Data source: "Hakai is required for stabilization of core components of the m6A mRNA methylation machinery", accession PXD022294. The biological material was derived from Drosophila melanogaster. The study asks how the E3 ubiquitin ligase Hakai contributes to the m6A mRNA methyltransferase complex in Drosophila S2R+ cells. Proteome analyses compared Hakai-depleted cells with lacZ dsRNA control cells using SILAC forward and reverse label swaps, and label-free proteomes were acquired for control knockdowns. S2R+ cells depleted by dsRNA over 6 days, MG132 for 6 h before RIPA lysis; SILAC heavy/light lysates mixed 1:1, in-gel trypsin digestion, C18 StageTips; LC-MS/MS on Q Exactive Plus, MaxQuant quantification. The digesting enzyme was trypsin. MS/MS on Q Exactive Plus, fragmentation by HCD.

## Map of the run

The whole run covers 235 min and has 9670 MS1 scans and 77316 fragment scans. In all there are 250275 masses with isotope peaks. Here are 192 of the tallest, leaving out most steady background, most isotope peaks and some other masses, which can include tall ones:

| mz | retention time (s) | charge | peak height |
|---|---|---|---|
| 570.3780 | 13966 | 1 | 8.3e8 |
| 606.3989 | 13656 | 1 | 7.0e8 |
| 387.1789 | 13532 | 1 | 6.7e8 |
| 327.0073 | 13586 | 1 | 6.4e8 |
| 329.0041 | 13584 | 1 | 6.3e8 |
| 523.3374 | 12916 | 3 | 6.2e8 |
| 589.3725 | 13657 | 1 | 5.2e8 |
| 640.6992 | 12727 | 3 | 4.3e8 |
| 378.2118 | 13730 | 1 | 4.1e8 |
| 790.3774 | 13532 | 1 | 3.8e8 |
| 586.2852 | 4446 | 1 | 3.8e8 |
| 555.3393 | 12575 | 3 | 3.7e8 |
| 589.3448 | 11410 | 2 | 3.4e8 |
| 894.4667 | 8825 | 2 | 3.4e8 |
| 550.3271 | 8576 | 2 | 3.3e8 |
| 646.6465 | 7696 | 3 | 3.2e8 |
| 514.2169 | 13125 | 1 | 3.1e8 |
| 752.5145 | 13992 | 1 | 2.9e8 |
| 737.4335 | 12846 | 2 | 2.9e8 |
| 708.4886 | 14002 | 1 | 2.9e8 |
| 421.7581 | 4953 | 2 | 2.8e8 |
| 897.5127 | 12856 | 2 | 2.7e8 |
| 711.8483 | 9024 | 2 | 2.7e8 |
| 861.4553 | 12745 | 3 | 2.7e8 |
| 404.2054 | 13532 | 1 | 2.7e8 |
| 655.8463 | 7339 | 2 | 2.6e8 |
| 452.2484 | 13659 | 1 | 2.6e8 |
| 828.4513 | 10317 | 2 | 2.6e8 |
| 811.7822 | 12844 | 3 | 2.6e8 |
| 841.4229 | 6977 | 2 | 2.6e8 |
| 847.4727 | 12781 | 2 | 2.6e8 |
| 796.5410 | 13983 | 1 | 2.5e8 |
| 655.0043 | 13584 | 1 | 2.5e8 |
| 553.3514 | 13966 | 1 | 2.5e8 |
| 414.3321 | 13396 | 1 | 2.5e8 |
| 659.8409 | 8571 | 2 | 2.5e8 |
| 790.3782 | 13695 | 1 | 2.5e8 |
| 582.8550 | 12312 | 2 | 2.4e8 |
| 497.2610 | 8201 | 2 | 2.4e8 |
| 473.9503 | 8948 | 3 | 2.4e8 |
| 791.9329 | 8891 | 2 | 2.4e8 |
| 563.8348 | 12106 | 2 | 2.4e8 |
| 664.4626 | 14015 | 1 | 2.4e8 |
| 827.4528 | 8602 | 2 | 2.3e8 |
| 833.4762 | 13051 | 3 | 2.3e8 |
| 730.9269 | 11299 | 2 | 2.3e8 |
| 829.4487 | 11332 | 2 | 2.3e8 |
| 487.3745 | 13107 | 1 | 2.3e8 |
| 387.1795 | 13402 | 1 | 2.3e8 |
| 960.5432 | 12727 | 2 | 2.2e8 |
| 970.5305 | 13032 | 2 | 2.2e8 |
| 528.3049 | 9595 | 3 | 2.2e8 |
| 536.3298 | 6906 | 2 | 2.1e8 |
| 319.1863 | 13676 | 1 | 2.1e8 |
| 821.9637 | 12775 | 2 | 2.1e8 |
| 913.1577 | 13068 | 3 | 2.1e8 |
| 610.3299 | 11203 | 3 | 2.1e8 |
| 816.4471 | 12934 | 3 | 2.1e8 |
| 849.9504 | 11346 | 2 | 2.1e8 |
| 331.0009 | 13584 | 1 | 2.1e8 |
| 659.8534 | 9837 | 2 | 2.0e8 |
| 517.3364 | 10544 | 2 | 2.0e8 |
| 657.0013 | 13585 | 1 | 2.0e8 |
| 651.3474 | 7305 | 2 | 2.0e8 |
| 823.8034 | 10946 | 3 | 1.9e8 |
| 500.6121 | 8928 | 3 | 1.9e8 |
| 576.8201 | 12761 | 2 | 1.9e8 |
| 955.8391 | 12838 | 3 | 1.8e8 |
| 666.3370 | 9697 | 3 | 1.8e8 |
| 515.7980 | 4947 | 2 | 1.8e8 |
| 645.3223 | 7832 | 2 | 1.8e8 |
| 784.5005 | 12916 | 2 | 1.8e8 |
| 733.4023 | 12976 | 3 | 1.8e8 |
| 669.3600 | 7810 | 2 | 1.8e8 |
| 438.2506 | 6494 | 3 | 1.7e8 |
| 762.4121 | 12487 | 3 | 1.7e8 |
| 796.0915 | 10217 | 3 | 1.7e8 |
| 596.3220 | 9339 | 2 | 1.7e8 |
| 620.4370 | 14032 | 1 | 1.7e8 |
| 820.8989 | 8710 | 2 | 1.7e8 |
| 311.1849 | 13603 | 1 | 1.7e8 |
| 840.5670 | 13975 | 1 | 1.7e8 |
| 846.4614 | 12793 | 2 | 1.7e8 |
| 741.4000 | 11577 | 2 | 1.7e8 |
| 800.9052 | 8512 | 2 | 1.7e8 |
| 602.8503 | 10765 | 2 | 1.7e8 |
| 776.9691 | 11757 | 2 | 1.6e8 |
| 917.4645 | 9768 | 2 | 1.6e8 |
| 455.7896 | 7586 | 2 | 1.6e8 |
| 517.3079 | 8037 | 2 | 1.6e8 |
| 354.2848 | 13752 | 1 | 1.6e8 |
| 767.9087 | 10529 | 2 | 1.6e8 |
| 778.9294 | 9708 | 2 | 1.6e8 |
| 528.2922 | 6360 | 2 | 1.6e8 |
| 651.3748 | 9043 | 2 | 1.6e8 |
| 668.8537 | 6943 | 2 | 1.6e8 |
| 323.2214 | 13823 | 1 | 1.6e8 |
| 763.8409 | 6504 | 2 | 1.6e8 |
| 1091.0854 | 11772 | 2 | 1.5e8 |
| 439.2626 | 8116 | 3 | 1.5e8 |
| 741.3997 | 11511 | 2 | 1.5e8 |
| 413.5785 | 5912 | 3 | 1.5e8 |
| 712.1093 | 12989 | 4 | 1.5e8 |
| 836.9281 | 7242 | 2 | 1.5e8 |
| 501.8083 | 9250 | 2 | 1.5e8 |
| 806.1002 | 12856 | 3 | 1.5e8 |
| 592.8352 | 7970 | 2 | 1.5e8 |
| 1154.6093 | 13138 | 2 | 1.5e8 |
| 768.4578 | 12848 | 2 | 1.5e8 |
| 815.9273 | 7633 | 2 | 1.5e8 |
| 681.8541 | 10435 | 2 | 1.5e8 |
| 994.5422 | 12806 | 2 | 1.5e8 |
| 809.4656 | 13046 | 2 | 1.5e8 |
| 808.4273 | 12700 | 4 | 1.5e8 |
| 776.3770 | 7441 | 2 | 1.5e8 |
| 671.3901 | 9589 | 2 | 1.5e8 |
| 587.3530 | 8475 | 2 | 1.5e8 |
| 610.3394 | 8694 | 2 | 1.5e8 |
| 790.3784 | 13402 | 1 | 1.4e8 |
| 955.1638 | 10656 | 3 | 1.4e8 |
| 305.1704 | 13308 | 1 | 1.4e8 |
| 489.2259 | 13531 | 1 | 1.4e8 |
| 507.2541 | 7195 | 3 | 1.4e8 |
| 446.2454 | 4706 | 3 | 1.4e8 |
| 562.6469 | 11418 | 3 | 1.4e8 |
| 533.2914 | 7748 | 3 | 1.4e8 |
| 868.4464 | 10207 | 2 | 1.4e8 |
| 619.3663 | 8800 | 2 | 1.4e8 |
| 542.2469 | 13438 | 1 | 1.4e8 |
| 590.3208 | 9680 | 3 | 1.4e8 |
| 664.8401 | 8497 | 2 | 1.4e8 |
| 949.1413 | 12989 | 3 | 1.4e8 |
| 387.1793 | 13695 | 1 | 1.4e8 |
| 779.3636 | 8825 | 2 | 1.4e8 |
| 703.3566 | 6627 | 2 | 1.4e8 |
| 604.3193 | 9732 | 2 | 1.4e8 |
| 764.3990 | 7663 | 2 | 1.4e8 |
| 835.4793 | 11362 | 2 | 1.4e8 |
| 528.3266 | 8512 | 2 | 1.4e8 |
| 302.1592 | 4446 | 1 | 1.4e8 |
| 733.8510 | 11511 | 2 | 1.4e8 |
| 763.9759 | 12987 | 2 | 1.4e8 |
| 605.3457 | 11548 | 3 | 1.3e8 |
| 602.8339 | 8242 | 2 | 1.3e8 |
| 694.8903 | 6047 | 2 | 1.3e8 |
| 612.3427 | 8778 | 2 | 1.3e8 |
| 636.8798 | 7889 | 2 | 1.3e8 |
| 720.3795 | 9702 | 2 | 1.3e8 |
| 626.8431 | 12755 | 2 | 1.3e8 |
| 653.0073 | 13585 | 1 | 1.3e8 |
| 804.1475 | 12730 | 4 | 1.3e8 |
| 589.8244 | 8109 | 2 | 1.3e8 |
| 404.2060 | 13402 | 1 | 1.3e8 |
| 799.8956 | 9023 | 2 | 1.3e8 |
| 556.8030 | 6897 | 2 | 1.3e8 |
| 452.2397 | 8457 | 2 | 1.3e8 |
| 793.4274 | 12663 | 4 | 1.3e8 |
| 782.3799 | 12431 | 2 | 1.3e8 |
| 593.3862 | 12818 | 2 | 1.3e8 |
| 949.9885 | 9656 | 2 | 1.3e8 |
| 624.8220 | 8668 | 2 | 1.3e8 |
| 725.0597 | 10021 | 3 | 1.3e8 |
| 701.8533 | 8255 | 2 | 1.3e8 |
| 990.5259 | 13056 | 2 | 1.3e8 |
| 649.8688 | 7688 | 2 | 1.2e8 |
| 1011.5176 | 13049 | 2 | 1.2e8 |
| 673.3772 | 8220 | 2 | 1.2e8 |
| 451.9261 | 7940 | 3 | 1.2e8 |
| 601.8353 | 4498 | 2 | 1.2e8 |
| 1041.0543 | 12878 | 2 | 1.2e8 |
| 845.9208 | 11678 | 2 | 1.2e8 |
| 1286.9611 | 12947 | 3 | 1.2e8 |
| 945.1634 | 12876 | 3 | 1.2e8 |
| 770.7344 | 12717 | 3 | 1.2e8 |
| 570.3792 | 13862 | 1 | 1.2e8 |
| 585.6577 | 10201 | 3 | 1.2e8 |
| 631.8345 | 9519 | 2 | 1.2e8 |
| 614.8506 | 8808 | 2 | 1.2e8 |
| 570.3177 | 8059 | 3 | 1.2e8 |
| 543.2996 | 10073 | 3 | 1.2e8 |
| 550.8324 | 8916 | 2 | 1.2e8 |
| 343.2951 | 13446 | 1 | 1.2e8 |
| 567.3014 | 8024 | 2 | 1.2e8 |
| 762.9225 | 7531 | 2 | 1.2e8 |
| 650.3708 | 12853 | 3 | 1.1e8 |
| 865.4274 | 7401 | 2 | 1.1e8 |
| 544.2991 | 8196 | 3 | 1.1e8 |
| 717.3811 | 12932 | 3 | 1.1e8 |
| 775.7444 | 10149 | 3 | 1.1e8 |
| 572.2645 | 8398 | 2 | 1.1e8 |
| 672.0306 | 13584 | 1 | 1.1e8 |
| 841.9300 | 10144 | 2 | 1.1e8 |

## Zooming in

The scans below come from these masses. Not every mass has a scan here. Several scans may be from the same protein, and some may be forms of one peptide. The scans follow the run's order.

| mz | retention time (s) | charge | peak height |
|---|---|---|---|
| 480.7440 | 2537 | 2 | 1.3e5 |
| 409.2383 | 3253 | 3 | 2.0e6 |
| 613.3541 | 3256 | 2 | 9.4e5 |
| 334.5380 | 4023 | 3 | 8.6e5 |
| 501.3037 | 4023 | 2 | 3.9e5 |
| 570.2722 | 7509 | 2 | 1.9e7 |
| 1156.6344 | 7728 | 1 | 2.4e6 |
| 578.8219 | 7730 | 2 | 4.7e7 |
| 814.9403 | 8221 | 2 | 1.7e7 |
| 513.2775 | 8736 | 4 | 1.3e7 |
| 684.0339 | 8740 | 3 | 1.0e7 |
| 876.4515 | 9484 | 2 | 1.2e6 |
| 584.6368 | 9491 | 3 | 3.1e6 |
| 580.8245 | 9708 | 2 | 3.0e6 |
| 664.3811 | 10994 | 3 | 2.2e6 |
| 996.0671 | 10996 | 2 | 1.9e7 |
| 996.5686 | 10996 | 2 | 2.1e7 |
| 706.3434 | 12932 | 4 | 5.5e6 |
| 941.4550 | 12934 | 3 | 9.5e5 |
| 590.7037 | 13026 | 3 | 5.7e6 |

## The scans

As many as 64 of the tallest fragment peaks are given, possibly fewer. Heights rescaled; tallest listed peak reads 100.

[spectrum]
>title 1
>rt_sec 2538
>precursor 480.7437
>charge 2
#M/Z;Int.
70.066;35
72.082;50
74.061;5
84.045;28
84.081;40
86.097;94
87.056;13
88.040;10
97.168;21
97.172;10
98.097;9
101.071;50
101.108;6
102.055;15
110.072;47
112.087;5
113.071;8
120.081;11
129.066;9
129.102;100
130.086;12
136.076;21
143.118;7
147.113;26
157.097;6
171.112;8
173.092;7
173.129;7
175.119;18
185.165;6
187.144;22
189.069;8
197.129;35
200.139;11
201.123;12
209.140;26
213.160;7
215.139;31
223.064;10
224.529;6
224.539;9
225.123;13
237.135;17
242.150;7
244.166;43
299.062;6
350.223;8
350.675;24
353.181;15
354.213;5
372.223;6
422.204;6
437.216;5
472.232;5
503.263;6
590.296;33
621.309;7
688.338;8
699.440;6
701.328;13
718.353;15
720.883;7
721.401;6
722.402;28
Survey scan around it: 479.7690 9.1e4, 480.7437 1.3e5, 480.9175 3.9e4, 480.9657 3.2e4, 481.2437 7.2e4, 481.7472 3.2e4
Fragment annotation:
  129.102 y1-H2O
  86.097 Imm-L/I
  101.071 Imm-Q
  244.166 y2
  84.081 Imm-K-NH3
  70.066 Imm-P
  590.296 y5
  215.139 a2
  84.045 Imm-E-H2O
  147.113 y1
  350.675 y6-H2O(2+)
  102.055 a1
  718.353 y6
  353.181 b3-H2O
  225.123 b2-H2O
  701.328 y6-NH3
  130.086 y1-NH3
  503.263 y4
  101.108 Imm-K
  372.223 y3
  354.213 y3-H2O
  472.232 parent-NH3(2+)
Proposed sequence: ELQSMQPK [99%]
From: Protein purity of essence (poe, Q9VLT5)

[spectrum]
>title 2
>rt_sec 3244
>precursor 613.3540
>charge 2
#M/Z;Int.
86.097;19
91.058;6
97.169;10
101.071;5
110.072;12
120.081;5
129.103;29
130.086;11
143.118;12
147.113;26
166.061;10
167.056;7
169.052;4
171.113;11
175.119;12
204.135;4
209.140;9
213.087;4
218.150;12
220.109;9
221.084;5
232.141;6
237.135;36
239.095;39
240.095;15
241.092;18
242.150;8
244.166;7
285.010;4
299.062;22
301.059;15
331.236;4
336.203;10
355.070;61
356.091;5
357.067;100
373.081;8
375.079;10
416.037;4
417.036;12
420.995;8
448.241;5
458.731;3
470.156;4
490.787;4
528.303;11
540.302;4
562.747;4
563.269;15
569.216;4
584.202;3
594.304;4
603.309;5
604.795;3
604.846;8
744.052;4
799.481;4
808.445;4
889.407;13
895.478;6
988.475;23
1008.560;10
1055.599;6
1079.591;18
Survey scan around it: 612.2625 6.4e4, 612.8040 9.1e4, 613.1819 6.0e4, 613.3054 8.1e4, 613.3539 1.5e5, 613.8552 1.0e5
Fragment annotation:
  129.103 y1-H2O
  147.113 y1
  86.097 Imm-L/I
  1079.591 b11
  218.150 y2
  143.118 a2
  528.303 y10(2+)
  171.113 b2
  130.086 y1-NH3
  1008.560 b10
  604.846 parent-NH3(2+)
  242.150 b3
  895.478 b9
  1055.599 y10
  101.071 Imm-Q
  448.241 b9(2+)
  799.481 y7
  808.445 b8
  540.302 b11(2+)
  331.236 y3
Proposed sequence: GIANARPQSLAK [99%]
From: Protein purity of essence (poe, Q9VLT5)

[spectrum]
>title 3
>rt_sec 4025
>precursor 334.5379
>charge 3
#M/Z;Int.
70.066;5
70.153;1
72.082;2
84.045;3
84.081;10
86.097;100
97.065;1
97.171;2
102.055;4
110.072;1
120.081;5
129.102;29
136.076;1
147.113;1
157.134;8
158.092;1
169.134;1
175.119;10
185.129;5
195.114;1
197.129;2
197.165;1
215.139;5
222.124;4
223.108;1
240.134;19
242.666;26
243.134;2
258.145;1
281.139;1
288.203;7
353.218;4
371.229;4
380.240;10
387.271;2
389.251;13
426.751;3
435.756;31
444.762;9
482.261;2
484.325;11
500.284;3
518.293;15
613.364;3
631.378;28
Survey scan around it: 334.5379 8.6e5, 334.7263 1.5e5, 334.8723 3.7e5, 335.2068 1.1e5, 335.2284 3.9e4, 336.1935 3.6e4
Fragment annotation:
  86.097 Imm-L/I
  435.756 y7-H2O(2+)
  631.378 y5
  240.134 internal EK-H2O
  518.293 y4
  389.251 y3
  84.081 Imm-K-NH3
  175.119 y1
  380.240 y6(2+)
  444.762 y7(2+)
  288.203 y2
  215.139 a2
  353.218 b3-H2O
  371.229 b3
  102.055 Imm-E
  500.284 y4-H2O
  84.045 Imm-E-H2O
  243.134 b2
  258.145 internal EK
  158.092 y1-NH3
Proposed sequence: LEKLETLR [99%]
From: Protein purity of essence (poe, Q9VLT5)

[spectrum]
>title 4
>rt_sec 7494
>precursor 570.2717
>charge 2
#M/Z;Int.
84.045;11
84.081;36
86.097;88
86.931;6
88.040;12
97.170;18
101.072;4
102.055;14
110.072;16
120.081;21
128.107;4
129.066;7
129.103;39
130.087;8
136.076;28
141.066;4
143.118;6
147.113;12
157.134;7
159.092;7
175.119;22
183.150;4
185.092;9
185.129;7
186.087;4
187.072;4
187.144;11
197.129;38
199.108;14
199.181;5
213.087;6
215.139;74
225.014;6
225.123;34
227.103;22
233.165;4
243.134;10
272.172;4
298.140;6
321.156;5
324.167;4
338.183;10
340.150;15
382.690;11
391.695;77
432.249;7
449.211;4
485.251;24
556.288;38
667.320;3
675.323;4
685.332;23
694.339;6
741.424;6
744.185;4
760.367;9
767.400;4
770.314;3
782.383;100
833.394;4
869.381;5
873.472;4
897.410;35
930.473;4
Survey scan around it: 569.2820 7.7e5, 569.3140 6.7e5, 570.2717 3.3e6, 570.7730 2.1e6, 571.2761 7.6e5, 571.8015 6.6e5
Fragment annotation:
  782.383 y6
  86.097 Imm-L/I
  391.695 y6(2+)
  215.139 a2
  556.288 y4
  897.410 y7
  225.123 b2-H2O
  136.076 Imm-Y
  485.251 y3
  685.332 y5
  175.119 y1
  227.103 internal PE
  120.081 Imm-F
  340.150 b3-H2O
  199.108 internal PE-CO
  102.055 a1
  88.040 Imm-D
  84.045 Imm-E-H2O
  382.690 y6-H2O(2+)
  338.183 y2
  243.134 b2
  185.092 internal DP-CO
  298.140 internal PEA
  213.087 internal DP
  321.156 y2-NH3
  449.211 y7(2+)
  667.320 y5-H2O
Proposed sequence: EIDPEAFYR [99%]
From: Protein purity of essence (poe, Q9VLT5)

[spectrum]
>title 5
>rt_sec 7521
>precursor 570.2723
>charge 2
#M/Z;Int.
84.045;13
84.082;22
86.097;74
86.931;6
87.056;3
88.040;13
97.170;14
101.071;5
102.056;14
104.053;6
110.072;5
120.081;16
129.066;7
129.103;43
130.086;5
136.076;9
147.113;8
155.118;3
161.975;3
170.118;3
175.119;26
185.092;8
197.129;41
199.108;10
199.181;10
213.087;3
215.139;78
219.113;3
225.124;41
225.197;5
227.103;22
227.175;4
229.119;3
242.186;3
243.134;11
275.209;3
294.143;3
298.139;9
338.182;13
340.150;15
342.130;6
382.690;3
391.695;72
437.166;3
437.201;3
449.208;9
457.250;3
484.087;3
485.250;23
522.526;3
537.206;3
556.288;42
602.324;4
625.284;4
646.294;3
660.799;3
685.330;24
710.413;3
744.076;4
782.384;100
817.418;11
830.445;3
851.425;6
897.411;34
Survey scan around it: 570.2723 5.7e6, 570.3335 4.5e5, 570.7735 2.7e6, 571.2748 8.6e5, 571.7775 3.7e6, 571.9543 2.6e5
The same precursor as scan 4 and at about the same time. The peaks in common include that scan's y2, y3, y4, y5, y6, y6(2+), y7 and y7(2+).
Fragment annotation:
  782.384 y6
  215.139 a2
  86.097 Imm-L/I
  391.695 y6(2+)
  556.288 y4
  225.124 b2-H2O
  897.411 y7
  175.119 y1
  685.330 y5
  485.250 y3
  227.103 internal PE
  120.081 Imm-F
  340.150 b3-H2O
  102.056 a1
  338.182 y2
  88.040 Imm-D
  84.045 Imm-E-H2O
  243.134 b2
  199.108 internal PE-CO
  136.076 Imm-Y
  298.139 internal PEA
  449.208 y7(2+)
  185.092 internal DP-CO
  342.130 internal DPE
  213.087 internal DP
  437.201 b4-H2O
  382.690 y6-H2O(2+)
  229.119 internal ID
  219.113 internal AF
Proposed sequence: EIDPEAFYR [99%]
From: Protein purity of essence (poe, Q9VLT5)

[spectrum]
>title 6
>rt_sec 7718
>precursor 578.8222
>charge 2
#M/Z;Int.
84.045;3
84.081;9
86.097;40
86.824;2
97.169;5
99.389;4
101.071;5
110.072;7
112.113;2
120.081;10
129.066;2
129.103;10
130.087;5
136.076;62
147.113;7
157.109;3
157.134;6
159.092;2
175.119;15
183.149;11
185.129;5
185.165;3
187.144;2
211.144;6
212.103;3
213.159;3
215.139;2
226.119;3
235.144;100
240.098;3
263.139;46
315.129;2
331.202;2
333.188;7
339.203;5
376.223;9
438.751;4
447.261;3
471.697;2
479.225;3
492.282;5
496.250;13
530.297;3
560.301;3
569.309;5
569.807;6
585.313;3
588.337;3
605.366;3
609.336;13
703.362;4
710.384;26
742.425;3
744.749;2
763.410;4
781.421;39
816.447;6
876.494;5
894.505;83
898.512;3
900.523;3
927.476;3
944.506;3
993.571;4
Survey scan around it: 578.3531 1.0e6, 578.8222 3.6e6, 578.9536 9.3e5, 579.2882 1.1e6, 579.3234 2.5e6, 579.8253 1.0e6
Fragment annotation:
  235.144 a2
  894.505 y8
  136.076 Imm-Y
  263.139 b2
  86.097 Imm-L/I
  781.421 y7
  710.384 y6
  175.119 y1
  609.336 y5
  496.250 y4
  376.223 b3
  333.188 y3
  157.134 internal LA-CO
  876.494 y8-H2O
  185.129 internal LA
  763.410 y7-H2O
  993.571 y9
  438.751 y8-H2O(2+)
  447.261 b4
  479.225 y4-NH3
  213.159 internal VL
  185.165 internal VL-CO
  157.109 y1-H2O
  530.297 b5-H2O
  187.144 internal TL-CO
  215.139 internal TL
Proposed sequence: YVLATLYGTR [99%]
From: Protein purity of essence (poe, Q9VLT5)

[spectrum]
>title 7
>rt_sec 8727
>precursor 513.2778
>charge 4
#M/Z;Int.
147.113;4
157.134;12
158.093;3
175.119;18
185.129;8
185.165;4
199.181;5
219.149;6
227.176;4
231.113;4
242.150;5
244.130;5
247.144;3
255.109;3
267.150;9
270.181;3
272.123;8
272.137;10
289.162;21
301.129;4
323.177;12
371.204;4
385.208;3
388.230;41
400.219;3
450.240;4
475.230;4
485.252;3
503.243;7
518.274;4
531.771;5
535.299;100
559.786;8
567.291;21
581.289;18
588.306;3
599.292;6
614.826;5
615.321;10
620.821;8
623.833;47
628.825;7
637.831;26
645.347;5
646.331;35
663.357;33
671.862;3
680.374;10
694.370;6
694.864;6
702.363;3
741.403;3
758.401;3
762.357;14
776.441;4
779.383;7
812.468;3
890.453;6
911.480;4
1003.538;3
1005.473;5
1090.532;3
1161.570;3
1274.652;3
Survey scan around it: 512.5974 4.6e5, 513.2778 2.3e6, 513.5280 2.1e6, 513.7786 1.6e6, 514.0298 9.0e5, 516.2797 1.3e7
Fragment annotation:
  535.299 y4
  388.230 y3
  646.331 y5-NH3
  663.357 y5
  637.831 b11(2+)
  289.162 y2
  175.119 y1
  581.289 b10(2+)
  762.357 b6
  157.134 a2
  272.137 y2-NH3
  272.123 internal DGV
  185.129 b2
  503.243 b8(2+)
  628.825 b11-H2O(2+)
  890.453 b7
  219.149 internal FV-CO
  694.370 b12(2+)
  599.292 b5
  199.181 internal LL-CO
  242.150 internal LQ
  244.130 internal KD
  1005.473 b8
  227.176 internal LL
  776.441 y6
  301.129 internal YH
  518.274 y4-NH3
  371.204 y3-NH3
  1274.652 b11
  400.219 internal KDGV
  247.144 internal FV
  385.208 internal DGVL
  485.252 b4
  158.093 y1-NH3
  1161.570 b10
  270.181 internal GVL
  758.401 b13(2+)
Proposed sequence: ALYHNYKDGVLLQFVNR [99%]
From: Protein purity of essence (poe, Q9VLT5)

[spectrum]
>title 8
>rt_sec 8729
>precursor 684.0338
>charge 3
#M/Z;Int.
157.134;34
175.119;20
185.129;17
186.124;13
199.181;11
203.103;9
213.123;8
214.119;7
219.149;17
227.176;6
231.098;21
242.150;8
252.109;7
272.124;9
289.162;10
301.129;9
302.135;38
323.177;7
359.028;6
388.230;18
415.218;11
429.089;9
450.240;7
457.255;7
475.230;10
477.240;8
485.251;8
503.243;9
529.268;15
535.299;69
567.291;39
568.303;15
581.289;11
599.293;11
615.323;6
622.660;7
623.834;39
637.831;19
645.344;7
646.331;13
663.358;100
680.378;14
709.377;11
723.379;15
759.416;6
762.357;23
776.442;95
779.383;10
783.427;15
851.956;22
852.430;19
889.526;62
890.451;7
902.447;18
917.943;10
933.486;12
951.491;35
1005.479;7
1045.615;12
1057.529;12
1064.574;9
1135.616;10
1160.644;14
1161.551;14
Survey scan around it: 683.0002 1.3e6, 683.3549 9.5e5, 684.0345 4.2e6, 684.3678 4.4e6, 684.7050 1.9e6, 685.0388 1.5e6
Same neutral mass as scan 7, in a different charge state and at about the same time. The peaks in common include that scan's b10(2+), b11(2+), y1, y2, y3, y4, y5 and y6.
Fragment annotation:
  663.358 y5
  776.442 y6
  535.299 y4
  889.526 y7
  157.134 a2
  762.357 b6
  851.956 y14(2+)
  175.119 y1
  637.831 b11(2+)
  388.230 y3
  185.129 b2
  568.303 y14(3+)
  783.427 y13(2+)
  1160.644 y10
  646.331 y5-NH3
  186.124 internal VN-CO
  1045.615 y9
  933.486 y15(2+)
  199.181 internal LL-CO
  581.289 b10(2+)
  599.293 b5
  289.162 y2
  301.129 internal YH
  503.243 b8(2+)
  272.124 internal DGV
  242.150 internal LQ
  485.251 b4
  1005.479 b8
  890.451 b7
  457.255 a4
  214.119 internal VN
  252.109 internal HN
  622.660 y15(3+)
  227.176 internal LL
  759.416 y6-NH3
Proposed sequence: ALYHNYKDGVLLQFVNR [99%]
From: Protein purity of essence (poe, Q9VLT5)

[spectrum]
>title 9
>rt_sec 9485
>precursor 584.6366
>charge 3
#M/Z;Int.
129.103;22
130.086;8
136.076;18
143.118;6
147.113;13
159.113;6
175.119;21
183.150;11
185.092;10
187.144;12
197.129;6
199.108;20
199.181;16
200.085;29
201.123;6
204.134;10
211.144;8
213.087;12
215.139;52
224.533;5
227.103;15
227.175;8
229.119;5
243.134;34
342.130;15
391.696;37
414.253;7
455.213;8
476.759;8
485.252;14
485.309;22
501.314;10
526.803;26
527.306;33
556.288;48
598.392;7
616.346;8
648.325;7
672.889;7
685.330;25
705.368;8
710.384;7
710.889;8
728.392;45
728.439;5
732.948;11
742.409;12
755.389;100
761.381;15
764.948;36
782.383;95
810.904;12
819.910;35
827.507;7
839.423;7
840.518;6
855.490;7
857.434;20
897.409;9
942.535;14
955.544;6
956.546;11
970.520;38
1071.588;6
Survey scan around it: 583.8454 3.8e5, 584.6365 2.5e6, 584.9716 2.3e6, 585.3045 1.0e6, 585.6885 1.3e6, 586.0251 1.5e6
Relative to scan 5, this peptide measures about 612.36 Da heavier. Shared peaks include scan 5's y1, y3, y4, y5, y6, y6(2+) and y7. Shifted by that mass, divided by the ion's charge: scan 5's b2 to 855.490 (b7 here), y7(2+) to 755.389 (y12(2+) here).
Fragment annotation:
  755.389 y12(2+)
  782.383 y6
  215.139 a2
  556.288 y4
  970.520 b8
  391.696 y6(2+)
  819.910 y13(2+)
  243.134 b2
  685.330 y5
  175.119 y1
  199.108 internal PE-CO
  136.076 Imm-Y
  227.103 internal PE
  342.130 internal DPE
  485.252 y3
  810.904 y13-H2O(2+)
  213.087 internal DP
  742.409 b6
  185.092 internal DP-CO
  897.409 y7
  476.759 b8-H2O(2+)
  648.325 y10(2+)
  855.490 b7
  201.123 internal ID-CO
  229.119 internal ID
Proposed sequence: LETLREIDPEAFYR [99%]
From: Protein purity of essence (poe, Q9VLT5)
Likely co-fragmented peptide: LPDELLPAIGK (2+, m/z 583.35): y1 147.113, y2 204.134, b2 211.144, b4 455.213, y5 485.309, y6 598.392, y8 840.518, y9 955.544

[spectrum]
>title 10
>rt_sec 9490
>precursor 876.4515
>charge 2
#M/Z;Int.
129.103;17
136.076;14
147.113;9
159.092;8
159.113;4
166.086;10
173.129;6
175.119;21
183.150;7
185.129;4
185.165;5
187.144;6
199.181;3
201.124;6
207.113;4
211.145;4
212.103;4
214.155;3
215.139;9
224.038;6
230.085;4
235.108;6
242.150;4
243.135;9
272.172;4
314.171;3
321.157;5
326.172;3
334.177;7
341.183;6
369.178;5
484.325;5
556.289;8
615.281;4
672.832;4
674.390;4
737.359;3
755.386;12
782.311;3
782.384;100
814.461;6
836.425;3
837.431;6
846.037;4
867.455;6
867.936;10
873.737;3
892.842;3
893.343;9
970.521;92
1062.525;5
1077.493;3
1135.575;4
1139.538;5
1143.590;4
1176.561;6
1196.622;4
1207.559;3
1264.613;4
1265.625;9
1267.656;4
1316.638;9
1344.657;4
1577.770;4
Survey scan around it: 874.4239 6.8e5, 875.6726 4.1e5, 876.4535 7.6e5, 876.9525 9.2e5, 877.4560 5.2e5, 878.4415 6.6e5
Same neutral mass as scan 9, in a different charge state and at about the same time. Recurring here: scan 9's b2, b8, y1, y4, y6 and y12(2+).
Fragment annotation:
  782.384 y6
  970.521 b8
  175.119 y1
  136.076 Imm-Y
  755.386 y12(2+)
  867.936 parent-NH3(2+)
  215.139 a2
  243.135 b2
  556.289 y4
  867.455 parent-H2O(2+)
  321.157 y2-NH3
  1139.538 y9
  1196.622 b10
  1267.656 b11
  326.172 b3-H2O
Proposed sequence: LETLREIDPEAFYR [90%]
From: Protein purity of essence (poe, Q9VLT5)

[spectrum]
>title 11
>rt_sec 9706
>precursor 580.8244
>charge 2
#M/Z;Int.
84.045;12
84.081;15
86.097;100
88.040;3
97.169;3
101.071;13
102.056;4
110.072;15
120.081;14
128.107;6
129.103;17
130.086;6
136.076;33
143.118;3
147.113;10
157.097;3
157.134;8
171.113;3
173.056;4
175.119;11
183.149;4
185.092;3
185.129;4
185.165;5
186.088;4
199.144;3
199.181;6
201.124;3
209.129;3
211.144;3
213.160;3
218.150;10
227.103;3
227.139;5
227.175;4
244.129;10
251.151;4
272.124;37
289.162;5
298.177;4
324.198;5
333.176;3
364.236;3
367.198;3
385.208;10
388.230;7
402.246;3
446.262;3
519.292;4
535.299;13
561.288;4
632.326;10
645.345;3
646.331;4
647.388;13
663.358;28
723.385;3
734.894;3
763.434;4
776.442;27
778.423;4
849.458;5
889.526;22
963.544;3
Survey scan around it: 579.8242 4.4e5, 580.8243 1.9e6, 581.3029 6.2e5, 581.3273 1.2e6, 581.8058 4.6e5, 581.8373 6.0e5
Against scan 8, the neutral mass is about 889.45 Da lighter. Shared peaks include scan 8's y1, y2, y3, y4, y5, y6 and y7.
Fragment annotation:
  86.097 Imm-L/I
  272.124 b3
  663.358 y5
  776.442 y6
  889.526 y7
  129.103 internal GV-CO
  120.081 Imm-F
  535.299 y4
  101.071 Imm-Q
  84.045 Imm-Q-NH3
  175.119 y1
  244.129 a3
  385.208 b4
  388.230 y3
  199.181 internal LL-CO
  185.165 internal VL-CO
  289.162 y2
  227.175 internal LL
  173.056 b2
  646.331 y5-NH3
  213.160 internal VL
  88.040 a1
  157.097 internal GV
  367.198 b4-H2O
Proposed sequence: DGVLLQFVNR [99%]
From: Protein purity of essence (poe, Q9VLT5)

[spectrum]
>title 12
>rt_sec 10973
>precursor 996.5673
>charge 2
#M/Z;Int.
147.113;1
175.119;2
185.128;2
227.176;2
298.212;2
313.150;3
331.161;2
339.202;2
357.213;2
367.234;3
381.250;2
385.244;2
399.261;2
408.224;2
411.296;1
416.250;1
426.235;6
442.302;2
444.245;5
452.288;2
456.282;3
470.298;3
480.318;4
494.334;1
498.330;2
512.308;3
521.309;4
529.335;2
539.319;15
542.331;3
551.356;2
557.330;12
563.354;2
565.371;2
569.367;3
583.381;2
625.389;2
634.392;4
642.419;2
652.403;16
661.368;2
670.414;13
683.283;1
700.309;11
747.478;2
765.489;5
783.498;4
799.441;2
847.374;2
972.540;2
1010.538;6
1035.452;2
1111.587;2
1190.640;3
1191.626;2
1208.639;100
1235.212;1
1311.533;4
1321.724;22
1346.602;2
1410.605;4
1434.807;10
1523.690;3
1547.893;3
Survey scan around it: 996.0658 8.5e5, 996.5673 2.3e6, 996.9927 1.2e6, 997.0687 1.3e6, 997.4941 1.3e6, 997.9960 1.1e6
Fragment annotation:
  1208.639 y11
  1321.724 y12
  652.403 b7-H2O
  539.319 b6-H2O
  670.414 b7
  557.330 b6
  1434.807 y13
  1010.538 y9
  426.235 b5-H2O
  444.245 b5
  765.489 b8-H2O
  783.498 b8
  1547.893 y14
  313.150 b4-H2O
  385.244 internal SALL
  642.419 a7
  227.176 internal LL
  175.119 y1
  661.368 y12(2+)
  529.335 a6
  1111.587 y10
  408.224 internal PNPV
  799.441 y7
  331.161 b4
  298.212 internal ALL
  185.128 internal AL
  416.250 a5
  411.296 internal ALLL
Proposed sequence: TASALLLLPTPNPVQTQAR via the M+1 peak [99%]
From: Protein purity of essence (poe, Q9VLT5)

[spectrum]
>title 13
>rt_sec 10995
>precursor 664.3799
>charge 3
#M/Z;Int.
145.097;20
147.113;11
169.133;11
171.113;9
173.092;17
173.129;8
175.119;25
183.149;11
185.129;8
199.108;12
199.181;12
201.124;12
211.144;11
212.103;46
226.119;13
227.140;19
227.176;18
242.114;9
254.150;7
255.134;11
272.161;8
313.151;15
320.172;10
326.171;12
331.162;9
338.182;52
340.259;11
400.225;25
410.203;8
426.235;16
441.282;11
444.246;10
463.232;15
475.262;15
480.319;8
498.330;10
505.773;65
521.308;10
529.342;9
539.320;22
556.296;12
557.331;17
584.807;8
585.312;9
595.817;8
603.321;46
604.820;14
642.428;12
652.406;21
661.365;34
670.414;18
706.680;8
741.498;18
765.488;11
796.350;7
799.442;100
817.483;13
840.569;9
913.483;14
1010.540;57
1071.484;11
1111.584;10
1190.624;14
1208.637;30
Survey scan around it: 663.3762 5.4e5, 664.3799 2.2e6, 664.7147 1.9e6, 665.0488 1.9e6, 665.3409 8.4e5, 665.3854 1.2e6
Fragment annotation:
  799.442 y7
  505.773 y9(2+)
  1010.540 y9
  212.103 internal PN
  603.321 y5
  661.365 y12(2+)
  1208.637 y11
  400.225 y7(2+)
  175.119 y1
  539.320 b6-H2O
  652.406 b7-H2O
  145.097 a2
  227.176 internal LL
  670.414 b7
  173.092 b2
  557.331 b6
  426.235 b5-H2O
  313.151 b4-H2O
  475.262 y4
  913.483 y8
  604.820 y11(2+)
  1190.624 y11-H2O
  199.108 internal PT
  199.181 internal LL-CO
  556.296 y10(2+)
  211.144 internal LP
  183.149 internal LP-CO
  340.259 internal LLL
  765.488 b8-H2O
  444.246 b5
  1111.584 y10
  585.312 y5-H2O
  171.113 internal PT-CO
  331.162 b4
  242.114 b3-H2O
  272.161 internal SAL
  185.129 internal AL
  595.817 y11-H2O(2+)
  410.203 internal PTPN
  254.150 internal SAL-H2O
Proposed sequence: TASALLLLPTPNPVQTQAR [99%]
From: Protein purity of essence (poe, Q9VLT5)

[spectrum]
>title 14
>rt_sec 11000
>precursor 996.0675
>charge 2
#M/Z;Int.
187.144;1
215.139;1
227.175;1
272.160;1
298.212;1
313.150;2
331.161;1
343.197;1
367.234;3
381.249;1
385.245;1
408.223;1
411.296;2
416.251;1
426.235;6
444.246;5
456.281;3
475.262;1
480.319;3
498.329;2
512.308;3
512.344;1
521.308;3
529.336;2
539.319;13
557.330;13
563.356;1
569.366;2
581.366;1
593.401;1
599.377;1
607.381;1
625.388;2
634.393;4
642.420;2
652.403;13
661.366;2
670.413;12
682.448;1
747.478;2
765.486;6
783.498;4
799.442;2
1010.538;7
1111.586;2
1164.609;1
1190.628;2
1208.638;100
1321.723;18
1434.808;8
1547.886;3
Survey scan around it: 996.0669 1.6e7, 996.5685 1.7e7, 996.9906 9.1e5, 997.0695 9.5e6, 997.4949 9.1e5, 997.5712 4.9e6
Same neutral mass as scan 13, in a different charge state and at about the same time. Recurring here: scan 13's b6, b7, y4, y7, y9, y10, y11 and y12(2+).
Fragment annotation:
  1208.638 y11
  1321.723 y12
  539.319 b6-H2O
  557.330 b6
  652.403 b7-H2O
  670.413 b7
  1434.808 y13
  1010.538 y9
  426.235 b5-H2O
  765.486 b8-H2O
  444.246 b5
  783.498 b8
  1547.886 y14
  1190.628 y11-H2O
  313.150 b4-H2O
  529.336 a6
  1111.586 y10
  799.442 y7
  642.420 a7
  661.366 y12(2+)
  411.296 internal ALLL
  408.223 internal PNPV
  385.245 internal SALL
  343.197 internal ASAL
  475.262 y4
  416.251 a5
  298.212 internal ALL
  331.161 b4
  272.160 internal SAL
  227.175 internal LL
Proposed sequence: TASALLLLPTPNPVQTQAR [99%]
From: Protein purity of essence (poe, Q9VLT5)

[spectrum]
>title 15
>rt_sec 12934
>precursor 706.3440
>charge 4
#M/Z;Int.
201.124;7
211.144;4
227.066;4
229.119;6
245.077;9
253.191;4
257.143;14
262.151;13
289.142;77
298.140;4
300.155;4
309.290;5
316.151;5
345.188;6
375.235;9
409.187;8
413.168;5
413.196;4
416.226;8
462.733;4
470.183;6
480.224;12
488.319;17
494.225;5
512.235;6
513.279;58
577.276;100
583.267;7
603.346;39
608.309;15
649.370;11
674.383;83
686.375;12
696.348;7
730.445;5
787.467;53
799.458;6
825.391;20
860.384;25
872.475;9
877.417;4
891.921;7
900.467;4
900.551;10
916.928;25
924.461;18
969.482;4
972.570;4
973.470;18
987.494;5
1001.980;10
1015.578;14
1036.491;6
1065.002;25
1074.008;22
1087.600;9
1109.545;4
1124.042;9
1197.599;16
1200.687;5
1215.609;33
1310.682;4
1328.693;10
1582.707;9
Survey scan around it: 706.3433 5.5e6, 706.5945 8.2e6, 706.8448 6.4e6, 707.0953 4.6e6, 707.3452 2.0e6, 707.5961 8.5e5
Fragment annotation:
  577.276 y5
  289.142 y5(2+)
  513.279 y5-CH4SO
  1065.002 b19-H2O(2+)
  916.928 b15(2+)
  860.384 b14(2+)
  1074.008 b19(2+)
  825.391 b7
  924.461 b8
  973.470 b16(2+)
  257.143 y5-CH4SO(2+)
  480.224 y4
  1001.980 b17(2+)
  1582.707 b13
  409.187 y3
  416.226 y4-CH4SO
  201.124 internal EV-CO
  696.348 b6
  583.267 b5
  1036.491 b18-H2O(2+)
  345.188 y3-CH4SO
  229.119 internal EV
  470.183 b4
  877.417 y9
  462.733 b8(2+)
  413.196 b7(2+)
Proposed sequence: M(ox)ANHLLEVMDC(nem)ALHLLGSGVPASM(ox)R [99%]
From: Protein purity of essence (poe, Q9VLT5)

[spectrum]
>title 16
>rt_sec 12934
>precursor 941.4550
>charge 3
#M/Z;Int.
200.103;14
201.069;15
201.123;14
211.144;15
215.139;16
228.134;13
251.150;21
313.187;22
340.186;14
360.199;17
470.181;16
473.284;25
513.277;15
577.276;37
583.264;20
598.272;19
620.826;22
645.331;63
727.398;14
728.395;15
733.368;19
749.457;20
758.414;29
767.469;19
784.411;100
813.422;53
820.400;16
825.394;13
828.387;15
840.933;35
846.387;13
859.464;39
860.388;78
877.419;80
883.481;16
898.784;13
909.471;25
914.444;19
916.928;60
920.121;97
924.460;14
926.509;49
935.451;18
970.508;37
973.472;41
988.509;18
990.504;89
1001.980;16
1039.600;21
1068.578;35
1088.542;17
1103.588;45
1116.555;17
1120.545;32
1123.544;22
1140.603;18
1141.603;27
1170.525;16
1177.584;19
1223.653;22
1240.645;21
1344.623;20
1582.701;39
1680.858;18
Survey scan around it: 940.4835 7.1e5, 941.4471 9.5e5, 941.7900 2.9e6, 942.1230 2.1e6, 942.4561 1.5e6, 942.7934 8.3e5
Same neutral mass as scan 15, at another charge and at about the same time. Shared peaks include that scan's b8, b13, b14(2+), b15(2+), b16(2+), b17(2+), y5 and y9.
Fragment annotation:
  920.121 parent-CH4SO(3+)
  990.504 y10
  877.419 y9
  860.388 b14(2+)
  916.928 b15(2+)
  813.422 y9-CH4SO
  926.509 y10-CH4SO
  1103.588 y11
  973.472 b16(2+)
  1582.701 b13
  577.276 y5
  1120.545 y20(2+)
  1123.544 b20(2+)
  620.826 y12(2+)
  1240.645 y12
  583.264 b5
  733.368 y7
  935.451 parent-H2O(3+)
  1088.542 y20-CH4SO(2+)
  1001.980 b17(2+)
  1170.525 b10
  470.181 b4
  820.400 y8
  513.277 y5-CH4SO
  201.069 b2-H2O
  924.460 b8
  825.394 b7
Proposed sequence: M(ox)ANHLLEVMDC(nem)ALHLLGSGVPASM(ox)R [99%]
From: Protein purity of essence (poe, Q9VLT5)

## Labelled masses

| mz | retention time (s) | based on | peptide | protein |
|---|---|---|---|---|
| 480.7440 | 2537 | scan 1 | ELQSMQPK | poe |
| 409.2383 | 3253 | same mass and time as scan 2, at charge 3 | GIANARPQSLAK | poe |
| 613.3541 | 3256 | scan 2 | GIANARPQSLAK | poe |
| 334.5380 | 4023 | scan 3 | LEKLETLR | poe |
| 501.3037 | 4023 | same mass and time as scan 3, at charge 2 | LEKLETLR | poe |
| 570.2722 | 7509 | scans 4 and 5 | EIDPEAFYR | poe |
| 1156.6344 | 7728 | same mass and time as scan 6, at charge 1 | YVLATLYGTR | poe |
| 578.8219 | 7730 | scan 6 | YVLATLYGTR | poe |
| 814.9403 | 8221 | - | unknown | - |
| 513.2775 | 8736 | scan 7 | ALYHNYKDGVLLQFVNR | poe |
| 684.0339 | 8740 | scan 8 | ALYHNYKDGVLLQFVNR | poe |
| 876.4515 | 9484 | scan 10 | LETLREIDPEAFYR | poe |
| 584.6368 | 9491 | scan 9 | LETLREIDPEAFYR | poe |
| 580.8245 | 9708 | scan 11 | DGVLLQFVNR | poe |
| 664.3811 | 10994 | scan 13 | TASALLLLPTPNPVQTQAR | poe |
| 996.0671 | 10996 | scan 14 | TASALLLLPTPNPVQTQAR | poe |
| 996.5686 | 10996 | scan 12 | TASALLLLPTPNPVQTQAR via the M+1 peak | poe |
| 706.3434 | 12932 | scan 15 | M(ox)ANHLLEVMDC(nem)ALHLLGSGVPASM(ox)R | poe |
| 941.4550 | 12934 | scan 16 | M(ox)ANHLLEVMDC(nem)ALHLLGSGVPASM(ox)R | poe |
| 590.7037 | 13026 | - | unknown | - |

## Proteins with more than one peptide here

- Scans 1, 2, 3, 4, 5, 6, 7, 8, 9, 10, 11, 12, 13, 14, 15 and 16: 10 peptides of Protein purity of essence (poe, Q9VLT5). These scans cover residues 2625-2649, 2655-2725 and 2732-2743 of its 5322 residues.